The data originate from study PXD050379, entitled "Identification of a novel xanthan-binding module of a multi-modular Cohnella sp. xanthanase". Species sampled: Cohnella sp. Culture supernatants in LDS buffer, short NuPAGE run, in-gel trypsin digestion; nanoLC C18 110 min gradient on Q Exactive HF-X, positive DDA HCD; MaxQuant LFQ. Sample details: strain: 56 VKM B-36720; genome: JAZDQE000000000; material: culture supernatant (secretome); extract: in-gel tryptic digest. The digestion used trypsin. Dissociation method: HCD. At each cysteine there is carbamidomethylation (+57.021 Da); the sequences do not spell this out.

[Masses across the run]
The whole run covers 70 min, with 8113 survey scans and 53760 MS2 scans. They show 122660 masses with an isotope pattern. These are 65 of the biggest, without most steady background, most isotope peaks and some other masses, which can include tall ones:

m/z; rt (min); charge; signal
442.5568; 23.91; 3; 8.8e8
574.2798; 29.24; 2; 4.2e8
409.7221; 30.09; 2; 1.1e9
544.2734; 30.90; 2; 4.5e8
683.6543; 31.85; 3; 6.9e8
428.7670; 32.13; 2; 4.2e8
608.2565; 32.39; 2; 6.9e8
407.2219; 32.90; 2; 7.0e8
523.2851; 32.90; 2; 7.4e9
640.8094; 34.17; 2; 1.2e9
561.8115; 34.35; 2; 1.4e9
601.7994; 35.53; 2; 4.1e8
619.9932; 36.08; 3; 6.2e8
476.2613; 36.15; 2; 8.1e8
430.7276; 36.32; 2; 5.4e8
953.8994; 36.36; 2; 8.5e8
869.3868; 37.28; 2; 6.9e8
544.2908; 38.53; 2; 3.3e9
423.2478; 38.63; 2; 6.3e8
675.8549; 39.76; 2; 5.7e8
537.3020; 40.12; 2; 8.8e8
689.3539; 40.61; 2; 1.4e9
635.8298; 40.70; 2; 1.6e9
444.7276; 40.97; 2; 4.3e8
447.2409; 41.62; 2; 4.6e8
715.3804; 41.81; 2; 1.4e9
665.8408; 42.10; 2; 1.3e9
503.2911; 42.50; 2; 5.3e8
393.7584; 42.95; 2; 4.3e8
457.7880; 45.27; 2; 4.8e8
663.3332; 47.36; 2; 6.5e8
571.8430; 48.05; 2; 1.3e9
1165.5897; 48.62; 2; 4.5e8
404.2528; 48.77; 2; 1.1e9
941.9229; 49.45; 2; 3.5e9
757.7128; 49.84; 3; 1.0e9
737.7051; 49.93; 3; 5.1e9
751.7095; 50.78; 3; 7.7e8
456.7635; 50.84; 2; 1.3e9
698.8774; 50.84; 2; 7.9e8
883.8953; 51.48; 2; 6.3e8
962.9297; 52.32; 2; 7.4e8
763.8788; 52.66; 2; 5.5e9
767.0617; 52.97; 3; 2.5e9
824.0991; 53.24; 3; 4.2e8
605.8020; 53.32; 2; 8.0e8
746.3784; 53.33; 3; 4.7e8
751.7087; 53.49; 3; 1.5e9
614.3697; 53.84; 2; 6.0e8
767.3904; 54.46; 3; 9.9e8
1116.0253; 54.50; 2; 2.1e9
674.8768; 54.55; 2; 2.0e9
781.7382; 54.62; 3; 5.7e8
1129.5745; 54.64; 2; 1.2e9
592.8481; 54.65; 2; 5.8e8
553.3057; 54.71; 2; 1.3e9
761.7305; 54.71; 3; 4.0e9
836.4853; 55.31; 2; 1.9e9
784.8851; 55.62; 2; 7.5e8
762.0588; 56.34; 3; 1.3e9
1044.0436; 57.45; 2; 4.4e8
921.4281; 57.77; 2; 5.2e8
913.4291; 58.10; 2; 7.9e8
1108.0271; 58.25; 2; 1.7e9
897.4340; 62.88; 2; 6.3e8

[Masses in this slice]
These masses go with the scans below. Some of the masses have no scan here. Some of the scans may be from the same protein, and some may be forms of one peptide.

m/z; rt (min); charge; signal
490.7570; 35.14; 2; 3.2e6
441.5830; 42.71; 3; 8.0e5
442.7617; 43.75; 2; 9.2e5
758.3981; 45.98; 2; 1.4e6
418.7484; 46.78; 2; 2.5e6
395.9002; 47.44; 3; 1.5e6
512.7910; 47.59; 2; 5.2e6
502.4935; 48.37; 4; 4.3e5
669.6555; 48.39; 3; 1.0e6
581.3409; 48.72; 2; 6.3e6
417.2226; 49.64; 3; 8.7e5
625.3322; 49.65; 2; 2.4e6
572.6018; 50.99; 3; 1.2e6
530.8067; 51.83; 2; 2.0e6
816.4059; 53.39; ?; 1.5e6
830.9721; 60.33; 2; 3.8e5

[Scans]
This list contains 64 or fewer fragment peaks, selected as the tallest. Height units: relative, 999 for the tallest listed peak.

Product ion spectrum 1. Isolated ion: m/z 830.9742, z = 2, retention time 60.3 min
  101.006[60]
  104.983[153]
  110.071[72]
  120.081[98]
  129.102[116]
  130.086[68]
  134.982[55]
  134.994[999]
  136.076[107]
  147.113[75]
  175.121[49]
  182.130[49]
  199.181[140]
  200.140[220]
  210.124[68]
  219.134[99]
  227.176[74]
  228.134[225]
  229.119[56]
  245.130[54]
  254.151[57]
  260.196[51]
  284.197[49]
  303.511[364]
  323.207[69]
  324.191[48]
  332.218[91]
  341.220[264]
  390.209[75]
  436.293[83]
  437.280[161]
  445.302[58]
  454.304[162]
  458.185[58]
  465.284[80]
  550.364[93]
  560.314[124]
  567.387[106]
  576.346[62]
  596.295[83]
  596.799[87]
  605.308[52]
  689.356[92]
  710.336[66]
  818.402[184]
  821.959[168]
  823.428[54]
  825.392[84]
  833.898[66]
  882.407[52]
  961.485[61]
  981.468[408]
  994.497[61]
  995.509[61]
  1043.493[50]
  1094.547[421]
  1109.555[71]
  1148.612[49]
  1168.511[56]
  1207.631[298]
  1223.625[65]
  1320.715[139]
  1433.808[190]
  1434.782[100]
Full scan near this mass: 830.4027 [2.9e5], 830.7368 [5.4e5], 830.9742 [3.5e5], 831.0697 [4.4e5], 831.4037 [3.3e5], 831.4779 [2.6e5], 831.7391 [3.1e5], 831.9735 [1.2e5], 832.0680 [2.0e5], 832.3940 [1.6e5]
Putative peptide: QVLLLLYEEGLSQR - 0.90
Protein: Sigma-70 family RNA polymerase sigma factor (KB449_21710, A0ABT6TL45, Cohnella hashimotonis)
Explained peaks: 136.08: imm. Y; 175.12: y(1); 199.18: internal LL-CO; 200.14: a(2); 210.12: b(2)-H2O; 227.18: internal LL; 228.13: b(2); 323.21: b(3)-H2O; 324.19: b(3)-NH3; 341.22: b(3); 390.21: y(3); 436.29: b(4)-H2O; 437.28: b(4)-NH3; 454.30: b(4); 550.36: b(5)-NH3; 560.31: y(5); 567.39: b(5); 689.36: y(6); 818.40: y(7); 821.96: p-H2O++; 981.47: y(8); 1094.55: y(9); 1207.63: y(10); 1320.72: y(11); 1433.81: y(12)

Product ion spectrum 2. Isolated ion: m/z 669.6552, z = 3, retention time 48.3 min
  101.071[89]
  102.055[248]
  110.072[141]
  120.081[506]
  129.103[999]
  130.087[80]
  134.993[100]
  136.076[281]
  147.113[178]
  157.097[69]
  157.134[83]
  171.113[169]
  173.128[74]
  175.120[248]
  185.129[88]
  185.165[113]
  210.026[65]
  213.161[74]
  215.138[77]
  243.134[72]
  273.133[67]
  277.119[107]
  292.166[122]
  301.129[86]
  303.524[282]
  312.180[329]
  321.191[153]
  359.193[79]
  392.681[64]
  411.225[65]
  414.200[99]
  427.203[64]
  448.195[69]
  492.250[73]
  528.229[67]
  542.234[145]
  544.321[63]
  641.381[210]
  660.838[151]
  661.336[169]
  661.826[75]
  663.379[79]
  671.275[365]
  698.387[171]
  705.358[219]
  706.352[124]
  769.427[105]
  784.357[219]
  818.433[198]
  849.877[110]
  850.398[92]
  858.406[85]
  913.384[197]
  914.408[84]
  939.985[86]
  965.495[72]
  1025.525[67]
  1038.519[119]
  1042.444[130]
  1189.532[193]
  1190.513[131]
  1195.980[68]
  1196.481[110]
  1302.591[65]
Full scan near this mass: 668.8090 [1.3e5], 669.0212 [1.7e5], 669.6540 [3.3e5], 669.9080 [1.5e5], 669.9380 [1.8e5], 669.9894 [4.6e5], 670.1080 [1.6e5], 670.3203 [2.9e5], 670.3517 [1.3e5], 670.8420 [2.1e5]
Putative peptide: YKQDGIIFEEIEDDHR - 0.99
Protein: a variant or close relative of Lrp/AsnC family transcriptional regulator (KB449_06660, A0ABT6TFM0, Cohnella hashimotonis)
Explained peaks: 101.07: imm. Q; 102.06: imm. E; 110.07: imm. H; 120.08: imm. F; 136.08: imm. Y; 171.11: internal GI; 175.12: y(1); 215.14: internal EI-CO; 243.13: internal EI; 277.12: internal FE; 292.17: b(2); 312.18: y(2); 392.68: y(6)++; 414.20: internal QDGI; 427.20: y(3); 448.20: y(7)-H2O++; 542.23: y(4); 671.28: y(5); 705.36: b(6); 784.36: y(6); 818.43: b(7); 849.88: y(14)-NH3++; 858.41: y(14)++; 913.38: y(7); 965.50: b(8); 1042.44: y(8); 1189.53: y(9); 1302.59: y(10)

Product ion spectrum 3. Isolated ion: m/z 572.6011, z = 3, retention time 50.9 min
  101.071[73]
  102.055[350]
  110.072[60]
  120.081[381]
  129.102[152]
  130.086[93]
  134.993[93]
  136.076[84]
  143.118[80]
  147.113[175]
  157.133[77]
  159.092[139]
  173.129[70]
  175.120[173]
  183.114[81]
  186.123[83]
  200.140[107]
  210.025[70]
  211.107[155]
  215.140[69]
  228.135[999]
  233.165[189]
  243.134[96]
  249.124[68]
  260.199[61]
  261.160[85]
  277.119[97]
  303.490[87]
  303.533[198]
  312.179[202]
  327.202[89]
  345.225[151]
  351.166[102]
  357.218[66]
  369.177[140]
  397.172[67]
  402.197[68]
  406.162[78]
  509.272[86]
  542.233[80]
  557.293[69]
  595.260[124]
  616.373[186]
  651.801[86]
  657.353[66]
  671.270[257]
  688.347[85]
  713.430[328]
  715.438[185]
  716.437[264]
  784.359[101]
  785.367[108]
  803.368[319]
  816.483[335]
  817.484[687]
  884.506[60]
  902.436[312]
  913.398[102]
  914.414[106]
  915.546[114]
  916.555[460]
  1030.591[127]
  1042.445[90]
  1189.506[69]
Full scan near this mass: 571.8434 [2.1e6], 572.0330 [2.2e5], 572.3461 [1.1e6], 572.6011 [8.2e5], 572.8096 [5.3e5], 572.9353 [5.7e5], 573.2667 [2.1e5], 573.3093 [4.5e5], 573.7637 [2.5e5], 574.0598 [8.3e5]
Relative to scan 2, the neutral mass is about 291.16 Da lighter. The peaks in common include that scan's y(1), y(2), y(4), y(5), y(6), y(7), y(8) and y(9).
Putative peptide: QDGIIFEEIEDDHR - 0.99
Protein: a variant or close relative of Lrp/AsnC family transcriptional regulator (KB449_06660, A0ABT6TFM0, Cohnella hashimotonis)
Explained peaks: 101.07: a(1); 102.06: imm. E; 110.07: imm. H; 120.08: imm. F; 175.12: y(1); 312.18: y(2); 397.17: b(4)-NH3; 406.16: internal FEE; 509.27: b(5)-H2O; 542.23: y(4); 595.26: y(9)++; 651.80: y(10)++; 671.27: y(5); 784.36: y(6); 913.40: y(7); 914.41: b(8)-H2O; 1042.45: y(8); 1189.51: y(9)
Looks chimeric with: LNVTVEQVIK, 2+, precursor 571.84. Ions: 147.11: y(1); 228.14: b(2); 260.20: y(2); 327.20: b(3); 715.44: y(6); 816.48: y(7); 915.55: y(8)

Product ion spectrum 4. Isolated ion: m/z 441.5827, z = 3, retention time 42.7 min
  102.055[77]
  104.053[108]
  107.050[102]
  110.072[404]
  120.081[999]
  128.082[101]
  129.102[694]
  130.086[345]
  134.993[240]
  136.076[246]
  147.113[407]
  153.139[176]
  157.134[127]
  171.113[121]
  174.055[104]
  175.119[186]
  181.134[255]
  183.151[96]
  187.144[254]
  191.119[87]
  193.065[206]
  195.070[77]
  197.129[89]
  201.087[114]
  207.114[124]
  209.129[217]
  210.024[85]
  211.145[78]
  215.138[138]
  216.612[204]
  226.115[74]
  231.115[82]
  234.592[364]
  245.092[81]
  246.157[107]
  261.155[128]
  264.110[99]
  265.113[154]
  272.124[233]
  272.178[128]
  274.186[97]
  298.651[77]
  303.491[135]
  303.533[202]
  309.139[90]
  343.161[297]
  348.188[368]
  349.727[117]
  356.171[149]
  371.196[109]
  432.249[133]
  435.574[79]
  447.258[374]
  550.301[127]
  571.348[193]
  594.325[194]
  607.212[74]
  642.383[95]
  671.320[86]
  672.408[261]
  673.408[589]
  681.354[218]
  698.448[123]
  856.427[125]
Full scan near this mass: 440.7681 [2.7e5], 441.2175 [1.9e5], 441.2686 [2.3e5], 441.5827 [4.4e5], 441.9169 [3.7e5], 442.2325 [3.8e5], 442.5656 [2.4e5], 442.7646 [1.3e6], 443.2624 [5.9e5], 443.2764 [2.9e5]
Putative peptide: TLKEVASFVSNK - 0.99
Protein: Lrp/AsnC family transcriptional regulator (KB449_06660, A0ABT6TFM0, Cohnella hashimotonis)
Explained peaks: 102.06: imm. E; 120.08: imm. F; 129.10: y(1)-H2O; 130.09: y(1)-NH3; 147.11: y(1); 187.14: a(2); 197.13: b(2)-H2O; 215.14: b(2); 261.16: y(2); 348.19: y(3); 435.57: p-H2O+++; 447.26: y(4); 571.35: b(5); 594.33: y(5); 642.38: b(6); 681.35: y(6)

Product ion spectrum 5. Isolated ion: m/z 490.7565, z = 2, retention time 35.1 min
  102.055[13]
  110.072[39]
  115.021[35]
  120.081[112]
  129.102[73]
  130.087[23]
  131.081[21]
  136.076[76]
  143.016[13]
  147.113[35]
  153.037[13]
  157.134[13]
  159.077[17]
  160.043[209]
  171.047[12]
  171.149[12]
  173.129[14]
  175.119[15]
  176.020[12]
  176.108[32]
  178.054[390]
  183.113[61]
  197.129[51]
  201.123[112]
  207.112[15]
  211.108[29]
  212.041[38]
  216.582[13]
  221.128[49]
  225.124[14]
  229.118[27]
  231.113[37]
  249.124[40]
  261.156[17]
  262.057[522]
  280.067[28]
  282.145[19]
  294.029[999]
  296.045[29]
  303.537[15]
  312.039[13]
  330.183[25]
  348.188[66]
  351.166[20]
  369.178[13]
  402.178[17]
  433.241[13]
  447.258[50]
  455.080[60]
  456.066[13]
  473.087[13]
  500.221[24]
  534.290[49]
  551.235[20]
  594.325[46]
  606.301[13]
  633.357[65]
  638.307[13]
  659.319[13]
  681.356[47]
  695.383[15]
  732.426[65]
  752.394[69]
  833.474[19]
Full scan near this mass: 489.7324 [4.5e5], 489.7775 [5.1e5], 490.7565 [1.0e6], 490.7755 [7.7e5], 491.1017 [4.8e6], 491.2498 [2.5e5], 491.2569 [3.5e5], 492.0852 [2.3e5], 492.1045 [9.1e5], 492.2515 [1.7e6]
Against scan 4, this peptide measures about 342.23 Da lighter. Shared peaks include that scan's y(1), y(2), y(3), y(4), y(5) and y(6). Shifted by that mass: scan 4's b(5) to 229.12 (b(2) here).
Putative peptide: EVASFVSNK - 0.99
Protein: Lrp/AsnC family transcriptional regulator (KB449_06660, A0ABT6TFM0, Cohnella hashimotonis)
Explained peaks: 102.06: a(1); 120.08: imm. F; 129.10: y(1)-H2O; 130.09: y(1)-NH3; 147.11: y(1); 201.12: a(2); 211.11: b(2)-H2O; 229.12: b(2); 261.16: y(2); 282.15: b(3)-H2O; 348.19: y(3); 369.18: b(4)-H2O; 447.26: y(4); 594.33: y(5); 681.36: y(6); 752.39: y(7)

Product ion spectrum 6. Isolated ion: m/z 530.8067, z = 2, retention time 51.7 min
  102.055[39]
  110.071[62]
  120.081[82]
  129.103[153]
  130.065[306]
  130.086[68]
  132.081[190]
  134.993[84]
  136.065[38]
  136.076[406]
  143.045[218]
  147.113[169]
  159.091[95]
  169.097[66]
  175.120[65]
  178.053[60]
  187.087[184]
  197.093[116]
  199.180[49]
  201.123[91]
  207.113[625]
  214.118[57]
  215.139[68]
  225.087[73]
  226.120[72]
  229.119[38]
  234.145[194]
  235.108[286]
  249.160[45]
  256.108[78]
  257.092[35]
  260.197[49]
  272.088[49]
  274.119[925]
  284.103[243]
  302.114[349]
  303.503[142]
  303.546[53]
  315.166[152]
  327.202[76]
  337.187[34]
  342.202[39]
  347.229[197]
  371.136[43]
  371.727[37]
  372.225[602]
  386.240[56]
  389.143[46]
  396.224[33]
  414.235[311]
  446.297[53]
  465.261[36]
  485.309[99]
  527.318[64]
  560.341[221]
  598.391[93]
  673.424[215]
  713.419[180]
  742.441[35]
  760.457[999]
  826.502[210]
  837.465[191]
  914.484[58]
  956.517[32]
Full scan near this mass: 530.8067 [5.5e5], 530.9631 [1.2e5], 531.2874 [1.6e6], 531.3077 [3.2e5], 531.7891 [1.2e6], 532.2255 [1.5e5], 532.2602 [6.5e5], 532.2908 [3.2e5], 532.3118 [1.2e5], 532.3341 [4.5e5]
Putative peptide: AYLDLLPQK - 0.99
Protein: NADPH-dependent FMN reductase (ssuE, A0ABT6TD39, Cohnella hashimotonis)
Explained peaks: 129.10: y(1)-H2O; 130.09: y(1)-NH3; 136.08: imm. Y; 147.11: y(1); 207.11: a(2); 235.11: b(2); 342.20: internal LDL; 372.23: y(3); 485.31: y(4); 598.39: y(5); 713.42: y(6); 826.50: y(7)
Looks chimeric with: DWSINVISK, 2+, precursor 531.29. Ions: 234.15: y(2); 302.11: b(2); 347.23: y(3); 389.14: b(3); 446.30: y(4); 560.34: y(5); 673.42: y(6); 760.46: y(7)

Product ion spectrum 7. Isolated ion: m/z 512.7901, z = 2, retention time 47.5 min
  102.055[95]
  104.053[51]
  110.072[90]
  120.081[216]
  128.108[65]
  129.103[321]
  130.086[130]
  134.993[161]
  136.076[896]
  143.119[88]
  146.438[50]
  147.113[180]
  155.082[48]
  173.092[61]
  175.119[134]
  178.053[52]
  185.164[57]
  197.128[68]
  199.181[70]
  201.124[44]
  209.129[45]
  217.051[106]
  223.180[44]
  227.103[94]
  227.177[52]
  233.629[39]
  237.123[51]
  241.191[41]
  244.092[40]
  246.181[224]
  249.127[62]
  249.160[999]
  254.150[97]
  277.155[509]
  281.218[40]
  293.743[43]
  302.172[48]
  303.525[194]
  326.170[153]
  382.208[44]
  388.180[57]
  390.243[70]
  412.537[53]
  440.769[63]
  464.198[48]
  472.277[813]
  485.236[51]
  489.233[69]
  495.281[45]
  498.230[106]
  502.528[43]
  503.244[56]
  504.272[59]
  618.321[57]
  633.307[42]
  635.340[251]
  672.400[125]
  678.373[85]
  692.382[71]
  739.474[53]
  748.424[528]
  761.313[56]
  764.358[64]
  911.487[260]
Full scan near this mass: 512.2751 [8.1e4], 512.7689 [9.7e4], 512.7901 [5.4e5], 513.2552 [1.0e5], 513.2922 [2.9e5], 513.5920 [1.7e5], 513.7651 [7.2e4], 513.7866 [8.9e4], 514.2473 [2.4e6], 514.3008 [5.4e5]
Putative peptide: IYLYPEVK - 0.99
Protein: Lrp/AsnC family transcriptional regulator (KB449_06660, A0ABT6TFM0, Cohnella hashimotonis)
Explained peaks: 102.06: imm. E; 129.10: y(1)-H2O; 130.09: y(1)-NH3; 136.08: imm. Y; 147.11: y(1); 227.10: internal PE; 246.18: y(2); 249.16: a(2); 277.16: b(2); 326.17: internal PEV; 390.24: b(3); 472.28: y(4); 489.23: internal YPEV; 504.27: p-NH3++; 635.34: y(5); 748.42: y(6); 911.49: y(7)

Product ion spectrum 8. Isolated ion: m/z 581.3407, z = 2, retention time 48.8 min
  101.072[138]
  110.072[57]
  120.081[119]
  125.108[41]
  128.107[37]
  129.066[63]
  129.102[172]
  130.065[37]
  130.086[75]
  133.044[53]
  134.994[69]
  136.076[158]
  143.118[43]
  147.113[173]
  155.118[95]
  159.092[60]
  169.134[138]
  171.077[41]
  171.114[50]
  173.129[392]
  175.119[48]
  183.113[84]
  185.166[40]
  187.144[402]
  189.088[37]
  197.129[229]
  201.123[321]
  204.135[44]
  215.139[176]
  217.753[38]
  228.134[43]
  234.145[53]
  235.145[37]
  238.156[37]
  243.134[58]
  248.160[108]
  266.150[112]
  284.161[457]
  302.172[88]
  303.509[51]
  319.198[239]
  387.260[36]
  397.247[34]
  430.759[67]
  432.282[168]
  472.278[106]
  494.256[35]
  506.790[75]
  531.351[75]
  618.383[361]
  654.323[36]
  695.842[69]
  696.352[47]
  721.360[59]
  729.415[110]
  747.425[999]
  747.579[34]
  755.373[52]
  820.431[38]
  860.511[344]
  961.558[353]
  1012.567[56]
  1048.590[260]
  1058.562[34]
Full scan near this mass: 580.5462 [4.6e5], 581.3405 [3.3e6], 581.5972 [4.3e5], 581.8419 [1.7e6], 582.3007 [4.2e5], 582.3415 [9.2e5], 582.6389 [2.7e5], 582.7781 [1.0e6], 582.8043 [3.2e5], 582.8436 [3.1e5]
Putative peptide: LSTIESVIATK - 0.99
Protein: Lrp/AsnC family transcriptional regulator (KB449_06660, A0ABT6TFM0, Cohnella hashimotonis)
Explained peaks: 129.10: y(1)-H2O; 130.09: y(1)-NH3; 147.11: y(1); 171.08: internal ST-H2O; 173.13: a(2); 183.11: b(2)-H2O; 187.14: internal TI-CO; 189.09: internal ST; 197.13: internal TI-H2O; 201.12: b(2); 215.14: internal TI; 243.13: internal IE; 248.16: y(2); 284.16: b(3)-H2O; 302.17: b(3); 319.20: y(3); 397.25: b(4)-H2O; 430.76: y(8)++; 432.28: y(4); 472.28: y(9)-H2O++; 531.35: y(5); 618.38: y(6); 729.42: y(7)-H2O; 747.43: y(7); 860.51: y(8); 961.56: y(9); 1048.59: y(10)

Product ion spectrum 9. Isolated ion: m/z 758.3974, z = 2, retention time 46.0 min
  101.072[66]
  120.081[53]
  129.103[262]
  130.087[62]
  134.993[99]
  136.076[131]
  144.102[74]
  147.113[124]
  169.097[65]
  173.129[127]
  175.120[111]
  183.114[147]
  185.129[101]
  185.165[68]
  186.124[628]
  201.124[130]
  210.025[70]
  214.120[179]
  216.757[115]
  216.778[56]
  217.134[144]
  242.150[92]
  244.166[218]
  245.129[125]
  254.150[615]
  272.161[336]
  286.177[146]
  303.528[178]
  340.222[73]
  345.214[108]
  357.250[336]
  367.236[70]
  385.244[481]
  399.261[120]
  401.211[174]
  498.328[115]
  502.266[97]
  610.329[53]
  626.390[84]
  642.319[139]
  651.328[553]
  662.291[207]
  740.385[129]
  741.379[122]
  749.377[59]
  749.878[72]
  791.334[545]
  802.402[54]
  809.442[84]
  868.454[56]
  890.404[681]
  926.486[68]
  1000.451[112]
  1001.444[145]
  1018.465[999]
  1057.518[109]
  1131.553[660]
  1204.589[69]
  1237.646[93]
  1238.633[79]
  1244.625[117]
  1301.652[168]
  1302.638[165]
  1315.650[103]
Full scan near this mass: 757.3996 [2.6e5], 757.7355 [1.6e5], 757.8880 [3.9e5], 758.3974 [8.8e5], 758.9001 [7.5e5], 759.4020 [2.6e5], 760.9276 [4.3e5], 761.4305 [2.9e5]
Putative peptide: VTALIQVECTPER - 0.99
Protein: Lrp/AsnC family transcriptional regulator (KB449_06660, A0ABT6TFM0, Cohnella hashimotonis)
Explained peaks: 101.07: imm. Q; 173.13: a(2); 175.12: y(1); 183.11: b(2)-H2O; 185.13: internal AL; 201.12: b(2); 242.15: internal IQ; 244.17: a(3); 254.15: b(3)-H2O; 272.16: b(3); 286.18: internal TAL; 357.25: a(4); 367.24: b(4)-H2O; 385.24: b(4); 399.26: internal TALI; 401.21: y(3); 498.33: b(5); 502.27: y(4); 626.39: b(6); 662.29: y(5); 749.88: p-NH3++; 791.33: y(6); 890.40: y(7); 1000.45: y(8)-H2O; 1001.44: y(8)-NH3; 1018.47: y(8); 1131.55: y(9); 1244.63: y(10); 1315.65: y(11)

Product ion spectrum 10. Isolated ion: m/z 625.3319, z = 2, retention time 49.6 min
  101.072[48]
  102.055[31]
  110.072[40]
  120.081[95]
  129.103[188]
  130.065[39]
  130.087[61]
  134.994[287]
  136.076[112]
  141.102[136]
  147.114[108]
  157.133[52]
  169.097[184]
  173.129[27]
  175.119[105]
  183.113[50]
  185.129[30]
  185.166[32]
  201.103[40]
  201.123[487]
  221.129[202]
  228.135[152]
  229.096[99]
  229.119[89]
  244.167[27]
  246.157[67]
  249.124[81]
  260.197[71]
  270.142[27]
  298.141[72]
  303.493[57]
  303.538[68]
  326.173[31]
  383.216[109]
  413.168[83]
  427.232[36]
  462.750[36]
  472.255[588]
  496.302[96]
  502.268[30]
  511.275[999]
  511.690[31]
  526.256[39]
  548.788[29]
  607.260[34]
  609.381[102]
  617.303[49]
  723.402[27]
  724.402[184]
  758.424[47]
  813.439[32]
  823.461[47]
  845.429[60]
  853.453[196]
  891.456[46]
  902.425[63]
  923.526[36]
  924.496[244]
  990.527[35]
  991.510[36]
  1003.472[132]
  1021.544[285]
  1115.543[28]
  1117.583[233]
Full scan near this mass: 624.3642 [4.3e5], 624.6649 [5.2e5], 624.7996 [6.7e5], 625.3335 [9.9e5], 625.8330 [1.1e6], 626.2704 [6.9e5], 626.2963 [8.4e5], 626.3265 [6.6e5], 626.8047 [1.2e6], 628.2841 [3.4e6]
Putative peptide: DLPAEDLLHAR - 0.99
Protein: NADPH-dependent FMN reductase (ssuE, A0ABT6TD39, Cohnella hashimotonis)
Explained peaks: 102.06: imm. E; 110.07: imm. H; 141.10: internal PA-CO; 169.10: internal PA; 175.12: y(1); 201.12: a(2); 229.12: b(2); 246.16: y(2); 298.14: internal PAE; 326.17: b(3); 383.22: y(3); 413.17: internal PAED; 427.23: y(7)++; 462.75: y(8)++; 496.30: y(4); 502.27: y(9)-H2O++; 511.28: y(9)++; 526.26: b(5); 609.38: y(5); 724.40: y(6); 853.45: y(7); 924.50: y(8); 1021.54: y(9)

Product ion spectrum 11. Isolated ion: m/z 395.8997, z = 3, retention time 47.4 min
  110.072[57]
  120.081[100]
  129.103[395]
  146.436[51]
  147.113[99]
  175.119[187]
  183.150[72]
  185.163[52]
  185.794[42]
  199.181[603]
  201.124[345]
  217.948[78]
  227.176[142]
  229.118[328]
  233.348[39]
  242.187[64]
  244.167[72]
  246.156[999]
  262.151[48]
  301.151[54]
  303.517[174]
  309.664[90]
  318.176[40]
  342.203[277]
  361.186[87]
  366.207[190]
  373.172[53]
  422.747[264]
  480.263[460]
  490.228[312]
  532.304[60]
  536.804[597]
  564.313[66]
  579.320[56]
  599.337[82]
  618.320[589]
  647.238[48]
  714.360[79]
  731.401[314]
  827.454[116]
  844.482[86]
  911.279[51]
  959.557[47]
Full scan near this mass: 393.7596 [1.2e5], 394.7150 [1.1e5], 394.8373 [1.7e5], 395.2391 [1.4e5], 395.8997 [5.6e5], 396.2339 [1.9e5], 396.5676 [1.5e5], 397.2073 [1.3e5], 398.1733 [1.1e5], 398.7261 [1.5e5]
Putative peptide: ILDLLKEDAR - 0.99
Protein: Lrp/AsnC family transcriptional regulator (KB449_06660, A0ABT6TFM0, Cohnella hashimotonis)
Explained peaks: 175.12: y(1); 199.18: a(2); 201.12: internal LD-CO; 227.18: b(2); 229.12: internal LD; 242.19: internal LK; 246.16: y(2); 301.15: y(5)-NH3++; 309.66: y(5)++; 342.20: b(3); 361.19: y(3); 366.21: y(6)++; 373.17: internal KED; 422.75: y(7)++; 480.26: y(8)++; 490.23: y(4); 536.80: y(9)++; 618.32: y(5); 731.40: y(6); 827.45: y(7)-NH3; 844.48: y(7)

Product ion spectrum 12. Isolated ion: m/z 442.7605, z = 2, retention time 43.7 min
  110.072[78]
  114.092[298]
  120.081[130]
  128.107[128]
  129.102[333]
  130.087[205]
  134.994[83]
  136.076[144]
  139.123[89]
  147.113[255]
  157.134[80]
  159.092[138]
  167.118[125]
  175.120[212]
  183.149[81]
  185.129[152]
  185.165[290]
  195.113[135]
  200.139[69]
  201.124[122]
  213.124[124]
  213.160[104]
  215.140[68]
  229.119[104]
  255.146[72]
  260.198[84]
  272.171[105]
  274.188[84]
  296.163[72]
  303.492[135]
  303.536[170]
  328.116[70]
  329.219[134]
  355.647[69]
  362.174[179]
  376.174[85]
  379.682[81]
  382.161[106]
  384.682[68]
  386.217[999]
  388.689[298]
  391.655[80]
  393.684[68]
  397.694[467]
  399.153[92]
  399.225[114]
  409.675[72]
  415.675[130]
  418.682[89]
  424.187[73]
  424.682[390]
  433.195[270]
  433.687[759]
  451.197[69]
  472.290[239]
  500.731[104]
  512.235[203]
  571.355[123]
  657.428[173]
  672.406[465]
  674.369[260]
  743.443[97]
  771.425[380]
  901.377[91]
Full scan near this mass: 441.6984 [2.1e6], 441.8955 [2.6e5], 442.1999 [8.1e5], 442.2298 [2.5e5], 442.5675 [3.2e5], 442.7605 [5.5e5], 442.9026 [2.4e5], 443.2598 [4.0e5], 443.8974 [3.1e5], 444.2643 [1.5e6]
Putative peptide: LPDDAILK - 0.98
Protein: Sigma-70 family RNA polymerase sigma factor (KB449_21710, A0ABT6TL45, Cohnella hashimotonis)
Explained peaks: 129.10: y(1)-H2O; 130.09: y(1)-NH3; 147.11: y(1); 183.15: a(2); 260.20: y(2); 328.12: internal PDD; 386.22: y(7)++; 399.15: internal PDDA; 512.24: b(5); 674.37: y(6); 771.43: y(7)

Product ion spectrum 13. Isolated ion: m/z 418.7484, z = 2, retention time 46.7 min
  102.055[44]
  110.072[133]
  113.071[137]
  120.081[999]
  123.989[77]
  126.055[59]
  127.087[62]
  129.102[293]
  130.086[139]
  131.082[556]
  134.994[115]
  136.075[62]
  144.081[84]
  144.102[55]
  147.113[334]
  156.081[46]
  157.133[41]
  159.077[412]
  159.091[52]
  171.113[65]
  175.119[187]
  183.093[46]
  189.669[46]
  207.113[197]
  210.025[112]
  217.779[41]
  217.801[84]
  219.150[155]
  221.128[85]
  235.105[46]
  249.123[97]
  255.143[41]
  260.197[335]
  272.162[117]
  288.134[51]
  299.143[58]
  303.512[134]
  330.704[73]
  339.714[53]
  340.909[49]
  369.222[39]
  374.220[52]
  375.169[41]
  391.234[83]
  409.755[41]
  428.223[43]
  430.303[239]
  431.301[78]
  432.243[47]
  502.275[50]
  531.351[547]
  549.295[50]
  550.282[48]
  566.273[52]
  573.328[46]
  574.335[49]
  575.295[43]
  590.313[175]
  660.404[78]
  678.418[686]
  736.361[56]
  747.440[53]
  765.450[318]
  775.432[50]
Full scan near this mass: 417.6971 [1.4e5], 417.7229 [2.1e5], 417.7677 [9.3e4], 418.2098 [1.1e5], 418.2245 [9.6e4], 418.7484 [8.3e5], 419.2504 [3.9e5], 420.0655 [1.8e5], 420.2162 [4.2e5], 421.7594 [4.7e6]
Putative peptide: ASFTGILK - 0.99
Protein: NADPH-dependent FMN reductase (ssuE, A0ABT6TD39, Cohnella hashimotonis)
Explained peaks: 120.08: imm. F; 129.10: y(1)-H2O; 130.09: y(1)-NH3; 131.08: a(2); 147.11: y(1); 159.08: b(2); 171.11: internal GI; 221.13: internal FT-CO; 249.12: internal FT; 260.20: y(2); 272.16: internal TGI; 288.13: b(3)-H2O; 330.70: y(6)-H2O++; 339.71: y(6)++; 374.22: y(7)-H2O++; 430.30: y(4); 531.35: y(5); 660.40: y(6)-H2O; 678.42: y(6); 747.44: y(7)-H2O; 765.45: y(7)

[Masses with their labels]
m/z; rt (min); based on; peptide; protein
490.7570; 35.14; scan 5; EVASFVSNK; Lrp/AsnC family transcriptional regulator (A0ABT6TFM0)
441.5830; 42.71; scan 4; TLKEVASFVSNK; Lrp/AsnC family transcriptional regulator (A0ABT6TFM0)
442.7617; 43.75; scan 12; LPDDAILK; Sigma-70 family RNA polymerase sigma factor (A0ABT6TL45)
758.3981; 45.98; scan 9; VTALIQVECTPER; Lrp/AsnC family transcriptional regulator (A0ABT6TFM0)
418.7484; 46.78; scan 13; ASFTGILK; ssuE
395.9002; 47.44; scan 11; ILDLLKEDAR; Lrp/AsnC family transcriptional regulator (A0ABT6TFM0)
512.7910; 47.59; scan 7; IYLYPEVK; Lrp/AsnC family transcriptional regulator (A0ABT6TFM0)
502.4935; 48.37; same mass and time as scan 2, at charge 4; YKQDGIIFEEIEDDHR; a variant or close relative of Lrp/AsnC family transcriptional regulator (A0ABT6TFM0)
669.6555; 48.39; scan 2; YKQDGIIFEEIEDDHR; a variant or close relative of Lrp/AsnC family transcriptional regulator (A0ABT6TFM0)
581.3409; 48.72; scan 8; LSTIESVIATK; Lrp/AsnC family transcriptional regulator (A0ABT6TFM0)
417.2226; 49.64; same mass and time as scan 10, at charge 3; DLPAEDLLHAR; ssuE
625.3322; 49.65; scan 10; DLPAEDLLHAR; ssuE
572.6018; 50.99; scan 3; QDGIIFEEIEDDHR; a variant or close relative of Lrp/AsnC family transcriptional regulator (A0ABT6TFM0)
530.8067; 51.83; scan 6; AYLDLLPQK; ssuE
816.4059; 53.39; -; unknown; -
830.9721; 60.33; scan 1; QVLLLLYEEGLSQR; Sigma-70 family RNA polymerase sigma factor (A0ABT6TL45)

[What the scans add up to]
- Scans 1 and 12: 2 peptides of Sigma-70 family RNA polymerase sigma factor (KB449_21710, A0ABT6TL45, Cohnella hashimotonis). These scans cover residues 9-16 and 209-222 of its 260 residues.
- Scans 2, 3, 4, 5, 7, 8, 9 and 11: 8 peptides of Lrp/AsnC family transcriptional regulator (KB449_06660, A0ABT6TFM0, Cohnella hashimotonis) or of its close relatives.
- Scans 6, 10 and 13: 3 peptides of NADPH-dependent FMN reductase (ssuE, A0ABT6TD39, Cohnella hashimotonis). These scans cover residues 42-52 and 80-96 of its 183 residues.